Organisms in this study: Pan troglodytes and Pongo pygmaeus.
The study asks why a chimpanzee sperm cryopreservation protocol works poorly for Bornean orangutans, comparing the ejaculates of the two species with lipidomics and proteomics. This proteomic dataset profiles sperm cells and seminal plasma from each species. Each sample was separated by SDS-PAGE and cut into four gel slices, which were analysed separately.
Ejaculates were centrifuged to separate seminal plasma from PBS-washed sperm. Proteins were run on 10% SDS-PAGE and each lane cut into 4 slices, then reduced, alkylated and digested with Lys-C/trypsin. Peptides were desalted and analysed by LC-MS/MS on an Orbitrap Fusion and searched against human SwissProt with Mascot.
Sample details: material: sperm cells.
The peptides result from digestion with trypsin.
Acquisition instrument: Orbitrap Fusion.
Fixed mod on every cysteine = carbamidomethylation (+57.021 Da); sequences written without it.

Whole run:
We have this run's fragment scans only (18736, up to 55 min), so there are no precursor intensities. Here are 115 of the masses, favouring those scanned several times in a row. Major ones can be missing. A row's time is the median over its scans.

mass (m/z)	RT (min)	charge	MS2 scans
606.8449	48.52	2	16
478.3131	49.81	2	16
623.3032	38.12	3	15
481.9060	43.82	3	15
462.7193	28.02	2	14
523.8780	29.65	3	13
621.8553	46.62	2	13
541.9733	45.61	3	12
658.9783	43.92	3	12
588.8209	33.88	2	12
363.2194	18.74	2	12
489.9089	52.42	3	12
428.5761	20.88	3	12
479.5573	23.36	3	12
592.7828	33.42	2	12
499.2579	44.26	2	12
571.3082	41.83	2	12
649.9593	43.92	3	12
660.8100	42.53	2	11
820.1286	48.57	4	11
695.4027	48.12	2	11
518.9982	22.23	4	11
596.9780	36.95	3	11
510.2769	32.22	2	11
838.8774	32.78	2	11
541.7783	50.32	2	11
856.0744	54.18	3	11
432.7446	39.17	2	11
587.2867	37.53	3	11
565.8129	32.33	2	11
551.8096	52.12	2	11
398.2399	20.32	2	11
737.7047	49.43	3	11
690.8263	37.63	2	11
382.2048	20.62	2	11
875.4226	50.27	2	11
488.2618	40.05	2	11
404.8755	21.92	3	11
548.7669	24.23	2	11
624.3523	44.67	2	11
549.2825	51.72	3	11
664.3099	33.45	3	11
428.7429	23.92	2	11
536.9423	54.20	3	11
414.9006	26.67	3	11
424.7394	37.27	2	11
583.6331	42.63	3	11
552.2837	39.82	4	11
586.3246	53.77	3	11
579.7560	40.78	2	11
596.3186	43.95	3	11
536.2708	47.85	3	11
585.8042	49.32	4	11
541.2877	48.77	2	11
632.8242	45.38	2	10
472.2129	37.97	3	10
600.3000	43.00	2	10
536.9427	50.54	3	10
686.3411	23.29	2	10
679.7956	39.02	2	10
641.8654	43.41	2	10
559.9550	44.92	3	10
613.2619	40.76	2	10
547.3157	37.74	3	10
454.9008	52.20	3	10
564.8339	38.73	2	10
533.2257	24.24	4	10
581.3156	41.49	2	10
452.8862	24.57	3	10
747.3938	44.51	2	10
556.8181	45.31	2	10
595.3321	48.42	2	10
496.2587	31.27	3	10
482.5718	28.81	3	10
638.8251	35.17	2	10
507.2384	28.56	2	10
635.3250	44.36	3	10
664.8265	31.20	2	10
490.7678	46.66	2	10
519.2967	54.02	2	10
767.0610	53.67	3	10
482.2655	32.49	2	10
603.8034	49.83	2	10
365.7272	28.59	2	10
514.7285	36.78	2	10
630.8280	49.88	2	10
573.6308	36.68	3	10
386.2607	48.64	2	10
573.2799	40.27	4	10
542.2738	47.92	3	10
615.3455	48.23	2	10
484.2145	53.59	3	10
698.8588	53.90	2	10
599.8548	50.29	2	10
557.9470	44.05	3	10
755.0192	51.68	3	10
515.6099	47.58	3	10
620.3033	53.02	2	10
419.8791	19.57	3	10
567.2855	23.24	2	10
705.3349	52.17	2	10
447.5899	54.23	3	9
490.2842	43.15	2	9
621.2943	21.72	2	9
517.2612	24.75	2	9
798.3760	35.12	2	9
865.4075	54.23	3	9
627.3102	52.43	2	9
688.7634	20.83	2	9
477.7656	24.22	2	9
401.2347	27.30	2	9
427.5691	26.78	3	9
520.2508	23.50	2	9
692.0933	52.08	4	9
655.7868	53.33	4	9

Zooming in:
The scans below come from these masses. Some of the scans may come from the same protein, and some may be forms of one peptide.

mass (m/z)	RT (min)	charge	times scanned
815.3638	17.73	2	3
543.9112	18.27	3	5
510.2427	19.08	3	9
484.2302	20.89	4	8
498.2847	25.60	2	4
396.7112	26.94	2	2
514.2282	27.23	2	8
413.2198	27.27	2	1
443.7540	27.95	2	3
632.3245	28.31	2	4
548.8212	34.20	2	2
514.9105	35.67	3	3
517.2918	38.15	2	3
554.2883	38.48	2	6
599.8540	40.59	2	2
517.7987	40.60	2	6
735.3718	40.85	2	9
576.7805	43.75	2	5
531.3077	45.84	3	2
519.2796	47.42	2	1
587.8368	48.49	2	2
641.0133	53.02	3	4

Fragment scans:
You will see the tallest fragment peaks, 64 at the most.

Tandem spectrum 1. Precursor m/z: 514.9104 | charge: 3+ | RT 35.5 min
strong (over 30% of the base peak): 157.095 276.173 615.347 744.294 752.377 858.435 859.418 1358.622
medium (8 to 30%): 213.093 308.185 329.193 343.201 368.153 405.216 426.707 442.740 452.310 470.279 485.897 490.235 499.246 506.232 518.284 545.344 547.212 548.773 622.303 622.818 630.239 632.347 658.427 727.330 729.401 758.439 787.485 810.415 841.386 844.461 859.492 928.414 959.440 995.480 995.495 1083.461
Peak labels: 405.216 y3 | 518.284 y4 | 615.347 y5 | 729.401 y6 | 858.435 y7 | 995.495 y8 | 548.773 y9^2+ | 622.303 y10^2+ | 1358.622 y11 | 485.897 y12^3+ | 157.095 a2
Best candidate: SPDFTHENPLETR (prob. 99%)

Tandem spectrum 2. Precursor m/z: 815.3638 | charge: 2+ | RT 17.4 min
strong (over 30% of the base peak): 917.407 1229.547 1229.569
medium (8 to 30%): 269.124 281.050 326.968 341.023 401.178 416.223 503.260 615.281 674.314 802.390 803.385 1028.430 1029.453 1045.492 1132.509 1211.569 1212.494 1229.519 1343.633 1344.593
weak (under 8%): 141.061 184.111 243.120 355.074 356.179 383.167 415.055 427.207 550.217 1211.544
Peak labels: 416.223 y4 | 503.260 y5 | 674.314 y7 | 802.390 y8 | 917.407 y9 | 1132.509 y11 | 1229.547 y12 | 615.281 y12^2+ | 401.178 b4 | 1028.430 y10-NH3 | 1211.544 y12-H2O | 269.124 b3-H2O | 383.167 b4-H2O
Best candidate: GTQNPSQDQGNSPSGR (prob. 90%)

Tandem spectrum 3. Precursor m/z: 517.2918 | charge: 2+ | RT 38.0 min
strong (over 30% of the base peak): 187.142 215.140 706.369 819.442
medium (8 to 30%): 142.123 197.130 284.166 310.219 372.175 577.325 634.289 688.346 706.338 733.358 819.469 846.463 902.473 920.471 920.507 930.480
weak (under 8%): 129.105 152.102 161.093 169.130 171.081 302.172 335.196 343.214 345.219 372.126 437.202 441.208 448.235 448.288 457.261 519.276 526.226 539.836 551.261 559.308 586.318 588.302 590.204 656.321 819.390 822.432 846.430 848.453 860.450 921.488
Peak labels: 335.196 y3 | 448.288 y4 | 577.325 y5 | 706.369 y6 | 819.442 y7 | 920.507 y8 | 215.140 b2 | 457.261 b4 | 586.318 b5 | 129.105 y1-H2O | 559.308 y5-H2O | 688.346 y6-H2O | 902.473 y8-H2O | 197.130 b2-H2O | 310.219 b3-H2O | 187.142 a2 | 302.172 internal LST
Best candidate: LTLEELSTK (prob. 99%)

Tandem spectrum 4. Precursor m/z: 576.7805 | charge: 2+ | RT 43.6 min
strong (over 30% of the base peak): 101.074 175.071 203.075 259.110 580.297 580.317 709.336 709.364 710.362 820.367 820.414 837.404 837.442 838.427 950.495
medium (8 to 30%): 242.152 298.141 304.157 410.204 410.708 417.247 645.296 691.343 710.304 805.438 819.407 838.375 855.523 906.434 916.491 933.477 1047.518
Peak labels: 304.157 y2 | 417.247 y3 | 580.317 y4 | 709.364 y5 | 837.404 y6 | 950.495 y7 | 691.343 y5-H2O | 819.407 y6-H2O | 820.367 y6-NH3 | 410.204 y6-H2O^2+ | 933.477 y7-NH3 | 298.141 b3-H2O | 175.071 a2 | 242.152 internal LQ
Best candidate: DSLQEYLER (prob. 99%)

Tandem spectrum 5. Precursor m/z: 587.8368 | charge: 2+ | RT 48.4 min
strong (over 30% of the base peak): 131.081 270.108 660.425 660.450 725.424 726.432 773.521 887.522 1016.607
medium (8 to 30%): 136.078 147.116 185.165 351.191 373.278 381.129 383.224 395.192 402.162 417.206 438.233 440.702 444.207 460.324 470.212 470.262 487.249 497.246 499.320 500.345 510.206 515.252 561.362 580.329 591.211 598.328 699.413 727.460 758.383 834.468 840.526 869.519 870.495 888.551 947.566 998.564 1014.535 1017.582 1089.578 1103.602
Peak labels: 373.278 y3 | 561.362 y5 | 660.425 y6 | 773.521 y7 | 1016.607 y9 | 402.162 b4 | 515.252 b5 | 270.108 b3-H2O | 131.081 a2 | 487.249 a5 | 444.207 internal SENI
Best candidate: ASENIVTSILK (prob. 99%)

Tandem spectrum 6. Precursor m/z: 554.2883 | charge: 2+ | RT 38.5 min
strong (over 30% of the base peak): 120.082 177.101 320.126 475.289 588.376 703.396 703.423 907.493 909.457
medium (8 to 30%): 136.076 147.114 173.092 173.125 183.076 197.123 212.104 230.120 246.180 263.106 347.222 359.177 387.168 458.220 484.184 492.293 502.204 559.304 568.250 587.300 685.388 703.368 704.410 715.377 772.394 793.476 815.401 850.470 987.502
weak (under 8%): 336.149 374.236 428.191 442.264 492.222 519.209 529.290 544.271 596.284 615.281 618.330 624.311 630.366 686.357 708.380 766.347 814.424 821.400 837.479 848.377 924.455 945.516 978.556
Peak labels: 147.114 y1 | 246.180 y2 | 374.236 y3 | 475.289 y4 | 588.376 y5 | 703.396 y6 | 850.470 y7 | 907.493 y8 | 685.388 y6-H2O | 183.076 b2-H2O | 387.168 b4-H2O | 615.281 b6-H2O | 173.092 a2 | 320.126 internal GFD | 442.264 internal LTQV | 120.082 immonium F
Best candidate: EAGFDLTQVK (prob. 99%)

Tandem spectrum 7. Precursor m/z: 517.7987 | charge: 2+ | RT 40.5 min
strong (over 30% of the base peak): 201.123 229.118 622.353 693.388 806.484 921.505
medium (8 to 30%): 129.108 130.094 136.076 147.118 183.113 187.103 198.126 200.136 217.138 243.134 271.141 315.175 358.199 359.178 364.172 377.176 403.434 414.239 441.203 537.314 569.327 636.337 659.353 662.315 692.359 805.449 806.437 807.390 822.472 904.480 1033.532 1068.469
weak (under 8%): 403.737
Peak labels: 622.353 y5 | 693.388 y6 | 806.484 y7 | 403.737 y7^2+ | 921.505 y8 | 229.118 b2 | 904.480 y8-NH3 | 201.123 a2 | 271.141 internal AAQ | 136.076 immonium Y
Best candidate: IDLAAQYIK (prob. 90%)

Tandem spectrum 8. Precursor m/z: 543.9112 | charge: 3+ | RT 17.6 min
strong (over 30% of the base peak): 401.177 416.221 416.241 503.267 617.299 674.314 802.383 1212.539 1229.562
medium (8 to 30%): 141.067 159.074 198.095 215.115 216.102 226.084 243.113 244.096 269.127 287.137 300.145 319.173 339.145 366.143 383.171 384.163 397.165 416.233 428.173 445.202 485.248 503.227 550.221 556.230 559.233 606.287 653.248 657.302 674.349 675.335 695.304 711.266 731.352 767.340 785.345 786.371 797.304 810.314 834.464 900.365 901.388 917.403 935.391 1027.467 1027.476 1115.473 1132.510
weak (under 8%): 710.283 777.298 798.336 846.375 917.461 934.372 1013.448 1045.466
The same neutral mass as scan 2, at another charge and at about the same time. Recurring here: scan 2's b4, y4, y5, y7, y8, y9, y11 and y12.
Peak labels: 319.173 y3 | 416.221 y4 | 503.267 y5 | 617.299 y6 | 674.314 y7 | 802.383 y8 | 917.403 y9 | 1045.466 y10 | 1132.510 y11 | 1229.562 y12 | 159.074 b2 | 287.137 b3 | 401.177 b4 | 1013.448 b10 | 215.115 y2-NH3 | 485.248 y5-H2O | 300.145 y6-H2O^2+ | 657.302 y7-NH3 | 785.345 y8-NH3 | 900.365 y9-NH3 | 1027.467 y10-H2O | 1115.473 y11-NH3 | 1212.539 y12-NH3 | 141.067 b2-H2O | 269.127 b3-H2O | 383.171 b4-H2O | 695.304 b7-H2O
Best candidate: GTQNPSQDQGNSPSGR (prob. 99%)

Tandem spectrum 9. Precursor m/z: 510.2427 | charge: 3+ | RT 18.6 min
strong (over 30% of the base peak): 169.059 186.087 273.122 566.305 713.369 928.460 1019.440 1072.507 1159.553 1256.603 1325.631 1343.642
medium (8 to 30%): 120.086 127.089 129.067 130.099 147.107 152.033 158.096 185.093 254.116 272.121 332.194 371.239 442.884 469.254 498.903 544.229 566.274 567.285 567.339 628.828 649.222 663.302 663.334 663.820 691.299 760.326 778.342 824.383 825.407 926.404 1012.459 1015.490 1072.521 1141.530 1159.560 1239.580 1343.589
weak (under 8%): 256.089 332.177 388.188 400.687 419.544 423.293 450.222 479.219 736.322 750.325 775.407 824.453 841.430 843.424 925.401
Peak labels: 332.194 y3 | 469.254 y4 | 566.305 y5 | 713.369 y6 | 841.430 y7 | 928.460 y8 | 1015.490 y9 | 1072.521 y10 | 1159.553 y11 | 1256.603 y12 | 1343.642 y13 | 186.087 b2 | 273.122 b3 | 1141.530 y11-H2O | 1239.580 y12-NH3 | 1325.631 y13-H2O | 663.302 y13-H2O^2+ | 663.820 y13-NH3^2+ | 169.059 b2-NH3 | 256.089 b3-NH3 | 185.093 internal SP
Best candidate: GQSPSGSSQFPHGQK (prob. 99%)

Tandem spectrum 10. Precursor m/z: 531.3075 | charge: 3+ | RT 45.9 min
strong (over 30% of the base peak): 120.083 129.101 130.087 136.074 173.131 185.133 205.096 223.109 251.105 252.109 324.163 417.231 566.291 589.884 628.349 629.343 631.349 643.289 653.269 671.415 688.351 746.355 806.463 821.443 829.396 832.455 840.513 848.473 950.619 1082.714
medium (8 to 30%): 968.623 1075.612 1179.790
Peak labels: 968.623 y8 | 589.884 y10^2+ | 671.415 y11^2+ | 251.105 b2 | 130.087 y1-NH3 | 950.619 y8-H2O | 223.109 a2
Best candidate: SYYPLKPEIILQK (prob. 90%)

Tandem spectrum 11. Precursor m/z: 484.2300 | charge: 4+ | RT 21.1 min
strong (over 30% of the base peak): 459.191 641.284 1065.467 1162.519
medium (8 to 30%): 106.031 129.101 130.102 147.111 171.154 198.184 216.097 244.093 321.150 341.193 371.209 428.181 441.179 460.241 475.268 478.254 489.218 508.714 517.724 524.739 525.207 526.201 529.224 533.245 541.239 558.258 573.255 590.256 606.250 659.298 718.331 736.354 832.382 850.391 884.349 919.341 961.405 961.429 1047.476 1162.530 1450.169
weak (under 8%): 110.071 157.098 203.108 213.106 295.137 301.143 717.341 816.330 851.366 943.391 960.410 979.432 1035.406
Peak labels: 147.111 y1 | 341.193 y3 | 478.254 y4 | 850.391 y7 | 1065.467 y9 | 533.245 y9^2+ | 1162.519 y10 | 216.097 b2 | 459.191 b4 | 558.258 b5 | 659.298 b6 | 129.101 y1-H2O | 460.241 y4-H2O | 717.341 y6-H2O | 718.331 y6-NH3 | 832.382 y7-H2O | 960.410 y8-H2O | 961.405 y8-NH3 | 1047.476 y9-H2O | 573.255 y10-NH3^2+ | 441.179 b4-H2O | 641.284 b6-H2O | 244.093 internal QD | 110.071 immonium H
Best candidate: SQDQVTIPSQDQEHGHK (prob. 99%)

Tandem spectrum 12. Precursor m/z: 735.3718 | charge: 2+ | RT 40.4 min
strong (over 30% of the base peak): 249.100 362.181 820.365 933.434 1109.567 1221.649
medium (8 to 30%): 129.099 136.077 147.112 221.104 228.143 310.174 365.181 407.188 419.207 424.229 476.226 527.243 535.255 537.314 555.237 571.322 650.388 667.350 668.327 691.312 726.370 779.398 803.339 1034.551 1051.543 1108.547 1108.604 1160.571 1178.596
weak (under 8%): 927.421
Peak labels: 147.112 y1 | 310.174 y2 | 537.314 y4 | 650.388 y5 | 1051.543 y9 | 1108.547 y10 | 1221.649 y11 | 249.100 b2 | 362.181 b3 | 419.207 b4 | 476.226 b5 | 691.312 b7 | 820.365 b8 | 933.434 b9 | 1160.571 b11 | 407.188 y3-NH3 | 803.339 b8-NH3 | 221.104 a2 | 726.370 p-H2O^2+ | 136.077 immonium Y
Best candidate: (pyro)-QHLGGSQELLNYK (prob. 99%)

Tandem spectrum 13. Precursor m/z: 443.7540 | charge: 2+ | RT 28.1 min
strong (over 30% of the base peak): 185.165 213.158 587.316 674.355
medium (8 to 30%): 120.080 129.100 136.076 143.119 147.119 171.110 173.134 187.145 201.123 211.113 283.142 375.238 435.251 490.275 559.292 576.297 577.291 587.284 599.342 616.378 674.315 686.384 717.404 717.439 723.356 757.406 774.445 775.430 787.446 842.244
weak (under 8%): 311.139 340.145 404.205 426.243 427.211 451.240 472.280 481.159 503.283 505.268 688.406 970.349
Peak labels: 375.238 y3 | 490.275 y4 | 587.316 y5 | 674.355 y6 | 787.446 y7 | 213.158 b2 | 185.165 a2 | 435.251 p-NH3^2+
Best candidate: VLSPDSIR (prob. 95%)

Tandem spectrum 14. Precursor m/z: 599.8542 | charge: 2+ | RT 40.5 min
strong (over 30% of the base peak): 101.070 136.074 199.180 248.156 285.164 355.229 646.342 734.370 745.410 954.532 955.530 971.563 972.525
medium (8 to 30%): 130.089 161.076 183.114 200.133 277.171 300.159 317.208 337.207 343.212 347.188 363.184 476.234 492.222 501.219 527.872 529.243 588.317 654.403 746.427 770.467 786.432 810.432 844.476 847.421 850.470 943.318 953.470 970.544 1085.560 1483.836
Peak labels: 347.188 y3 | 476.234 y4 | 646.342 y6 | 745.410 y7 | 844.476 y8 | 972.525 y9 | 355.229 b3 | 130.089 y1-NH3 | 954.532 y9-H2O | 199.180 a2 | 101.070 immonium Q
Best candidate: LIQVVGIEAEK (prob. 99%)

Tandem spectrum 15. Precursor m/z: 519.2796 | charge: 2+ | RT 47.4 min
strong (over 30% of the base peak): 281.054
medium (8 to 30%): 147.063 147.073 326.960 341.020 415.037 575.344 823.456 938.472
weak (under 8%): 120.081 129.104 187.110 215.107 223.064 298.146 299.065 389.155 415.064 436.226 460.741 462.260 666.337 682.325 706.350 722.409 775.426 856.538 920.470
Peak labels: 462.260 y4 | 575.344 y5 | 722.409 y6 | 823.456 y7 | 938.472 y8 | 215.107 b2 | 129.104 y1-H2O | 920.470 y8-H2O | 460.741 y8-H2O^2+ | 298.146 b3-H2O | 187.110 a2 | 120.081 immonium F
Best candidate: VDTFLDSLK (prob. 99%)

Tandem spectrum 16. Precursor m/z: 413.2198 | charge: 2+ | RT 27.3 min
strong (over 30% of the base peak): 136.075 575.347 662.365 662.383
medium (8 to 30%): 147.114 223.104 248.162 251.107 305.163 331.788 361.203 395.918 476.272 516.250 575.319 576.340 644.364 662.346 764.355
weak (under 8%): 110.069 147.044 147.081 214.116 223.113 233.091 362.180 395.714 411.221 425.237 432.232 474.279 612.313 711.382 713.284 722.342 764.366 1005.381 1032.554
Peak labels: 147.114 y1 | 248.162 y2 | 476.272 y4 | 575.347 y5 | 662.365 y6 | 251.107 b2 | 644.364 y6-H2O | 233.091 b2-H2O | 223.104 a2 | 136.075 immonium Y
Best candidate: YSVDLTK (prob. 99%)

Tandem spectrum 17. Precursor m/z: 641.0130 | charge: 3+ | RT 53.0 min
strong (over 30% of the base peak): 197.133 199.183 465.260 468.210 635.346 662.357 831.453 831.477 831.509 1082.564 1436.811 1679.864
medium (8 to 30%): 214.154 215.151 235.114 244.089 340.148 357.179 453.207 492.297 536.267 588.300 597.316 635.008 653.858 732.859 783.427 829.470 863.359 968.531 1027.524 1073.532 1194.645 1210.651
Peak labels: 492.297 y4 | 831.477 y7 | 968.531 y8 | 1082.564 y9 | 1210.651 y10 | 662.357 y11^2+ | 1436.811 y12 | 1679.864 y14 | 357.179 b3 | 597.316 y10-NH3^2+ | 653.858 y11-NH3^2+ | 831.453 y14-H2O^2+ | 340.148 b3-NH3 | 468.210 b4-NH3 | 1073.532 b9-NH3 | 214.154 a2 | 635.008 p-H2O^3+ | 635.346 p-NH3^3+
Best candidate: QLDQILQNHPEIVFAR (prob. 99%)

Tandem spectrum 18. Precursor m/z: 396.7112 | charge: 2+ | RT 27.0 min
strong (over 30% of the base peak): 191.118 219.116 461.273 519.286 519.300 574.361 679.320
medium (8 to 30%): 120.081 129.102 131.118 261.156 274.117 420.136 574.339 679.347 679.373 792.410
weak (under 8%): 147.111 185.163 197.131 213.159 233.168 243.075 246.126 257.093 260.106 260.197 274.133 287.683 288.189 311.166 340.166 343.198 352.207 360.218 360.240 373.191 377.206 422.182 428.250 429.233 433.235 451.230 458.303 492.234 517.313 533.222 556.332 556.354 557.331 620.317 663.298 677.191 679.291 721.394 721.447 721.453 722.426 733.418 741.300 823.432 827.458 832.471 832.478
Peak labels: -
Best candidate: not identified

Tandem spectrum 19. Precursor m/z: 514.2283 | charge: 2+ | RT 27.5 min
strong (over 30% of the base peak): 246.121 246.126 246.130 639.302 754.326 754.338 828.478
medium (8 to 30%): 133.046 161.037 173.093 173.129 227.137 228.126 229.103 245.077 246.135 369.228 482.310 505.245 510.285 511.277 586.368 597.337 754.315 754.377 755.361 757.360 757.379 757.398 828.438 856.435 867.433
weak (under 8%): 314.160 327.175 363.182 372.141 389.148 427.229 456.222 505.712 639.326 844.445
Peak labels: 639.302 y5 | 754.338 y6 | 867.433 y7 | 389.148 b3 | 246.126 a2 | 505.712 p-NH3^2+
Best candidate: CIDEFSTR (prob. 90%)
Looks chimeric with: TAVCDIPPR/2 at m/z 514.76, with 173.093 b2 | 369.228 y3 | 482.310 y4 | 597.337 y5 | 757.360 b7 | 856.435 y7

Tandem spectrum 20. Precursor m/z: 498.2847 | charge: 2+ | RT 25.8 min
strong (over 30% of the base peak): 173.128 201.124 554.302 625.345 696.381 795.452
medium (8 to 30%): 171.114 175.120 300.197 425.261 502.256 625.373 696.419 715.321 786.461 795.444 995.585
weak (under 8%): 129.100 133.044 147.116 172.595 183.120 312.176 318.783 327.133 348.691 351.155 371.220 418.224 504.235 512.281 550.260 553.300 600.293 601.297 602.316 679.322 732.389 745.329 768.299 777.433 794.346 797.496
Peak labels: 175.120 y1 | 312.176 y2 | 425.261 y3 | 554.302 y4 | 625.345 y5 | 696.381 y6 | 348.691 y6^2+ | 795.444 y7 | 201.124 b2 | 300.197 b3 | 777.433 y7-H2O | 553.300 b6-H2O | 173.128 a2 | 171.114 internal VA
Best candidate: SLVAAELHR (prob. 99%)

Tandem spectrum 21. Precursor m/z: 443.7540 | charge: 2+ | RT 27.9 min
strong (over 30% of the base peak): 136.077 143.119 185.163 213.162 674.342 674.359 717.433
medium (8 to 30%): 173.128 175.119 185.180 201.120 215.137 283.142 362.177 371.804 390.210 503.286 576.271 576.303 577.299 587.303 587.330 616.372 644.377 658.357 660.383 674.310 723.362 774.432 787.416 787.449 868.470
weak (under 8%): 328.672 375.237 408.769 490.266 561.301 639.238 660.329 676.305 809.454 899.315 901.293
Same precursor as scan 13 and at about the same time. The peaks in common include scan 13's b2, y3, y4, y5 and y6.
Peak labels: 175.119 y1 | 375.237 y3 | 490.266 y4 | 587.303 y5 | 674.342 y6 | 787.416 y7 | 213.162 b2 | 328.672 y6-H2O^2+ | 185.163 a2
Best candidate: VLSPDSIR (prob. 99%)

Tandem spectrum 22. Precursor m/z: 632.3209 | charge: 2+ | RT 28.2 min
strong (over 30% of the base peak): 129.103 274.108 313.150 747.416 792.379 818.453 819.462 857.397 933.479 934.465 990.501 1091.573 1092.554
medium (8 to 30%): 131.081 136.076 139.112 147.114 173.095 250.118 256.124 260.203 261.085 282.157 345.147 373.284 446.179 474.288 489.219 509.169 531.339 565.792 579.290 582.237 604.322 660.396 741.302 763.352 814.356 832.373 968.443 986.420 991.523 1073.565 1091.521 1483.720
Peak labels: 147.114 y1 | 260.203 y2 | 373.284 y3 | 660.396 y6 | 747.416 y7 | 818.453 y8 | 933.479 y9 | 990.501 y10 | 1091.573 y11 | 173.095 b2 | 129.103 y1-H2O | 1073.565 y11-H2O | 256.124 b3-H2O | 313.150 b4-H2O | 819.462 y8 isotope
Best candidate: ATTGDASESALLK (prob. 90%)

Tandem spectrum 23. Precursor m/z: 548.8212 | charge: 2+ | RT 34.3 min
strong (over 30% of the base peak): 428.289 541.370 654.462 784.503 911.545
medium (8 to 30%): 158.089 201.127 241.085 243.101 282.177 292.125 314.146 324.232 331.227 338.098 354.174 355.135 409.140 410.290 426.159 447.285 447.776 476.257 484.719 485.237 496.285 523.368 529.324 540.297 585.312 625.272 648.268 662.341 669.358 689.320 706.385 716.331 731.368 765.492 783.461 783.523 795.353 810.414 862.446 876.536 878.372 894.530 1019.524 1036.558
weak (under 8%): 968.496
Peak labels: 428.289 y4 | 541.370 y5 | 654.462 y6 | 911.545 y8 | 314.146 b3 | 669.358 b6 | 201.127 y2-NH3 | 765.492 y7-H2O | 894.530 y8-NH3 | 447.285 y8-H2O^2+ | 447.776 y8-NH3^2+ | 426.159 b4-NH3 | 324.232 internal ILP | 485.237 internal NQEI
Best candidate: ANQEILPIAK (prob. 99%)

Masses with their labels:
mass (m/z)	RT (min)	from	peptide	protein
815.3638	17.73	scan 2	GTQNPSQDQGNSPSGR	SEMG2
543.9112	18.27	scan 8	GTQNPSQDQGNSPSGR	SEMG2
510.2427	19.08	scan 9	GQSPSGSSQFPHGQK	SEMG2
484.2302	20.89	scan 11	SQDQVTIPSQDQEHGHK	SEMG2
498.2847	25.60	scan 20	SLVAAELHR	FAM71B isoform 1 (A0A2J8NK84)
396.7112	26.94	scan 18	unassigned	-
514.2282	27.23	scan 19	CIDEFSTR	ODF1
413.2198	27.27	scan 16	YSVDLTK	ATP1A4
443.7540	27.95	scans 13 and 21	VLSPDSIR	NME8
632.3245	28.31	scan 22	ATTGDASESALLK	ATP1A4
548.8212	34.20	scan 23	ANQEILPIAK	ATP1A4
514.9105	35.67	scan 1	SPDFTHENPLETR	ATP1A4
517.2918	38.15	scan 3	LTLEELSTK	ATP1A4
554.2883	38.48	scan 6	EAGFDLTQVK	NME8
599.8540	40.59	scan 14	LIQVVGIEAEK	DNAH17
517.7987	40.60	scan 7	IDLAAQYIK	DNAH17
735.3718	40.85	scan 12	(pyro)-QHLGGSQELLNYK	SEMG2
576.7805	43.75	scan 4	DSLQEYLER	NME8
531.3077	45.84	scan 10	SYYPLKPEIILQK	FSIP2 isoform 1 (A0A2J8PRQ1)
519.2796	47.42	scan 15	VDTFLDSLK	DNAH17
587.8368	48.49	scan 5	ASENIVTSILK	FSIP2 isoform 1 (A0A2J8PRQ1)
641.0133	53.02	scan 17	QLDQILQNHPEIVFAR	ATP1A4

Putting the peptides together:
- Scans 1, 3, 16, 17, 22 and 23: 6 peptides of Sodium/potassium-transporting ATPase subunit alpha (ATP1A4, A0A6D2X9T4, Pan troglodytes). These scans cover residues 54-69, 236-248, 443-452, 454-466 and 683-698 of its 1029 residues.
- Scans 2, 8, 9, 11 and 12: 4 peptides of Semenogelin-2 (SEMG2, P0C7A5, Pongo pygmaeus). These scans cover residues 30-44, 98-110, 138-153 and 445-461 of its 581 residues.
- Scans 4, 6, 13 and 21: 3 peptides of Thioredoxin domain-containing protein 3 (NME8, A0A6D2VTP5, Pan troglodytes). These scans cover residues 272-280, 475-484 and 546-553 of its 588 residues.
- Scans 5 and 10: 2 peptides of FSIP2 isoform 1 (CK820_G0001697, A0A2J8PRQ1, Pan troglodytes). These scans cover residues 1105-1115 and 4125-4137 of its 6928 residues.
- Scans 7, 14 and 15: 3 peptides of Dynein axonemal heavy chain 17 (DNAH17, A0A2I3TJ66, Pan troglodytes). These scans cover residues 2838-2846, 3083-3093 and 3194-3202 of its 4462 residues.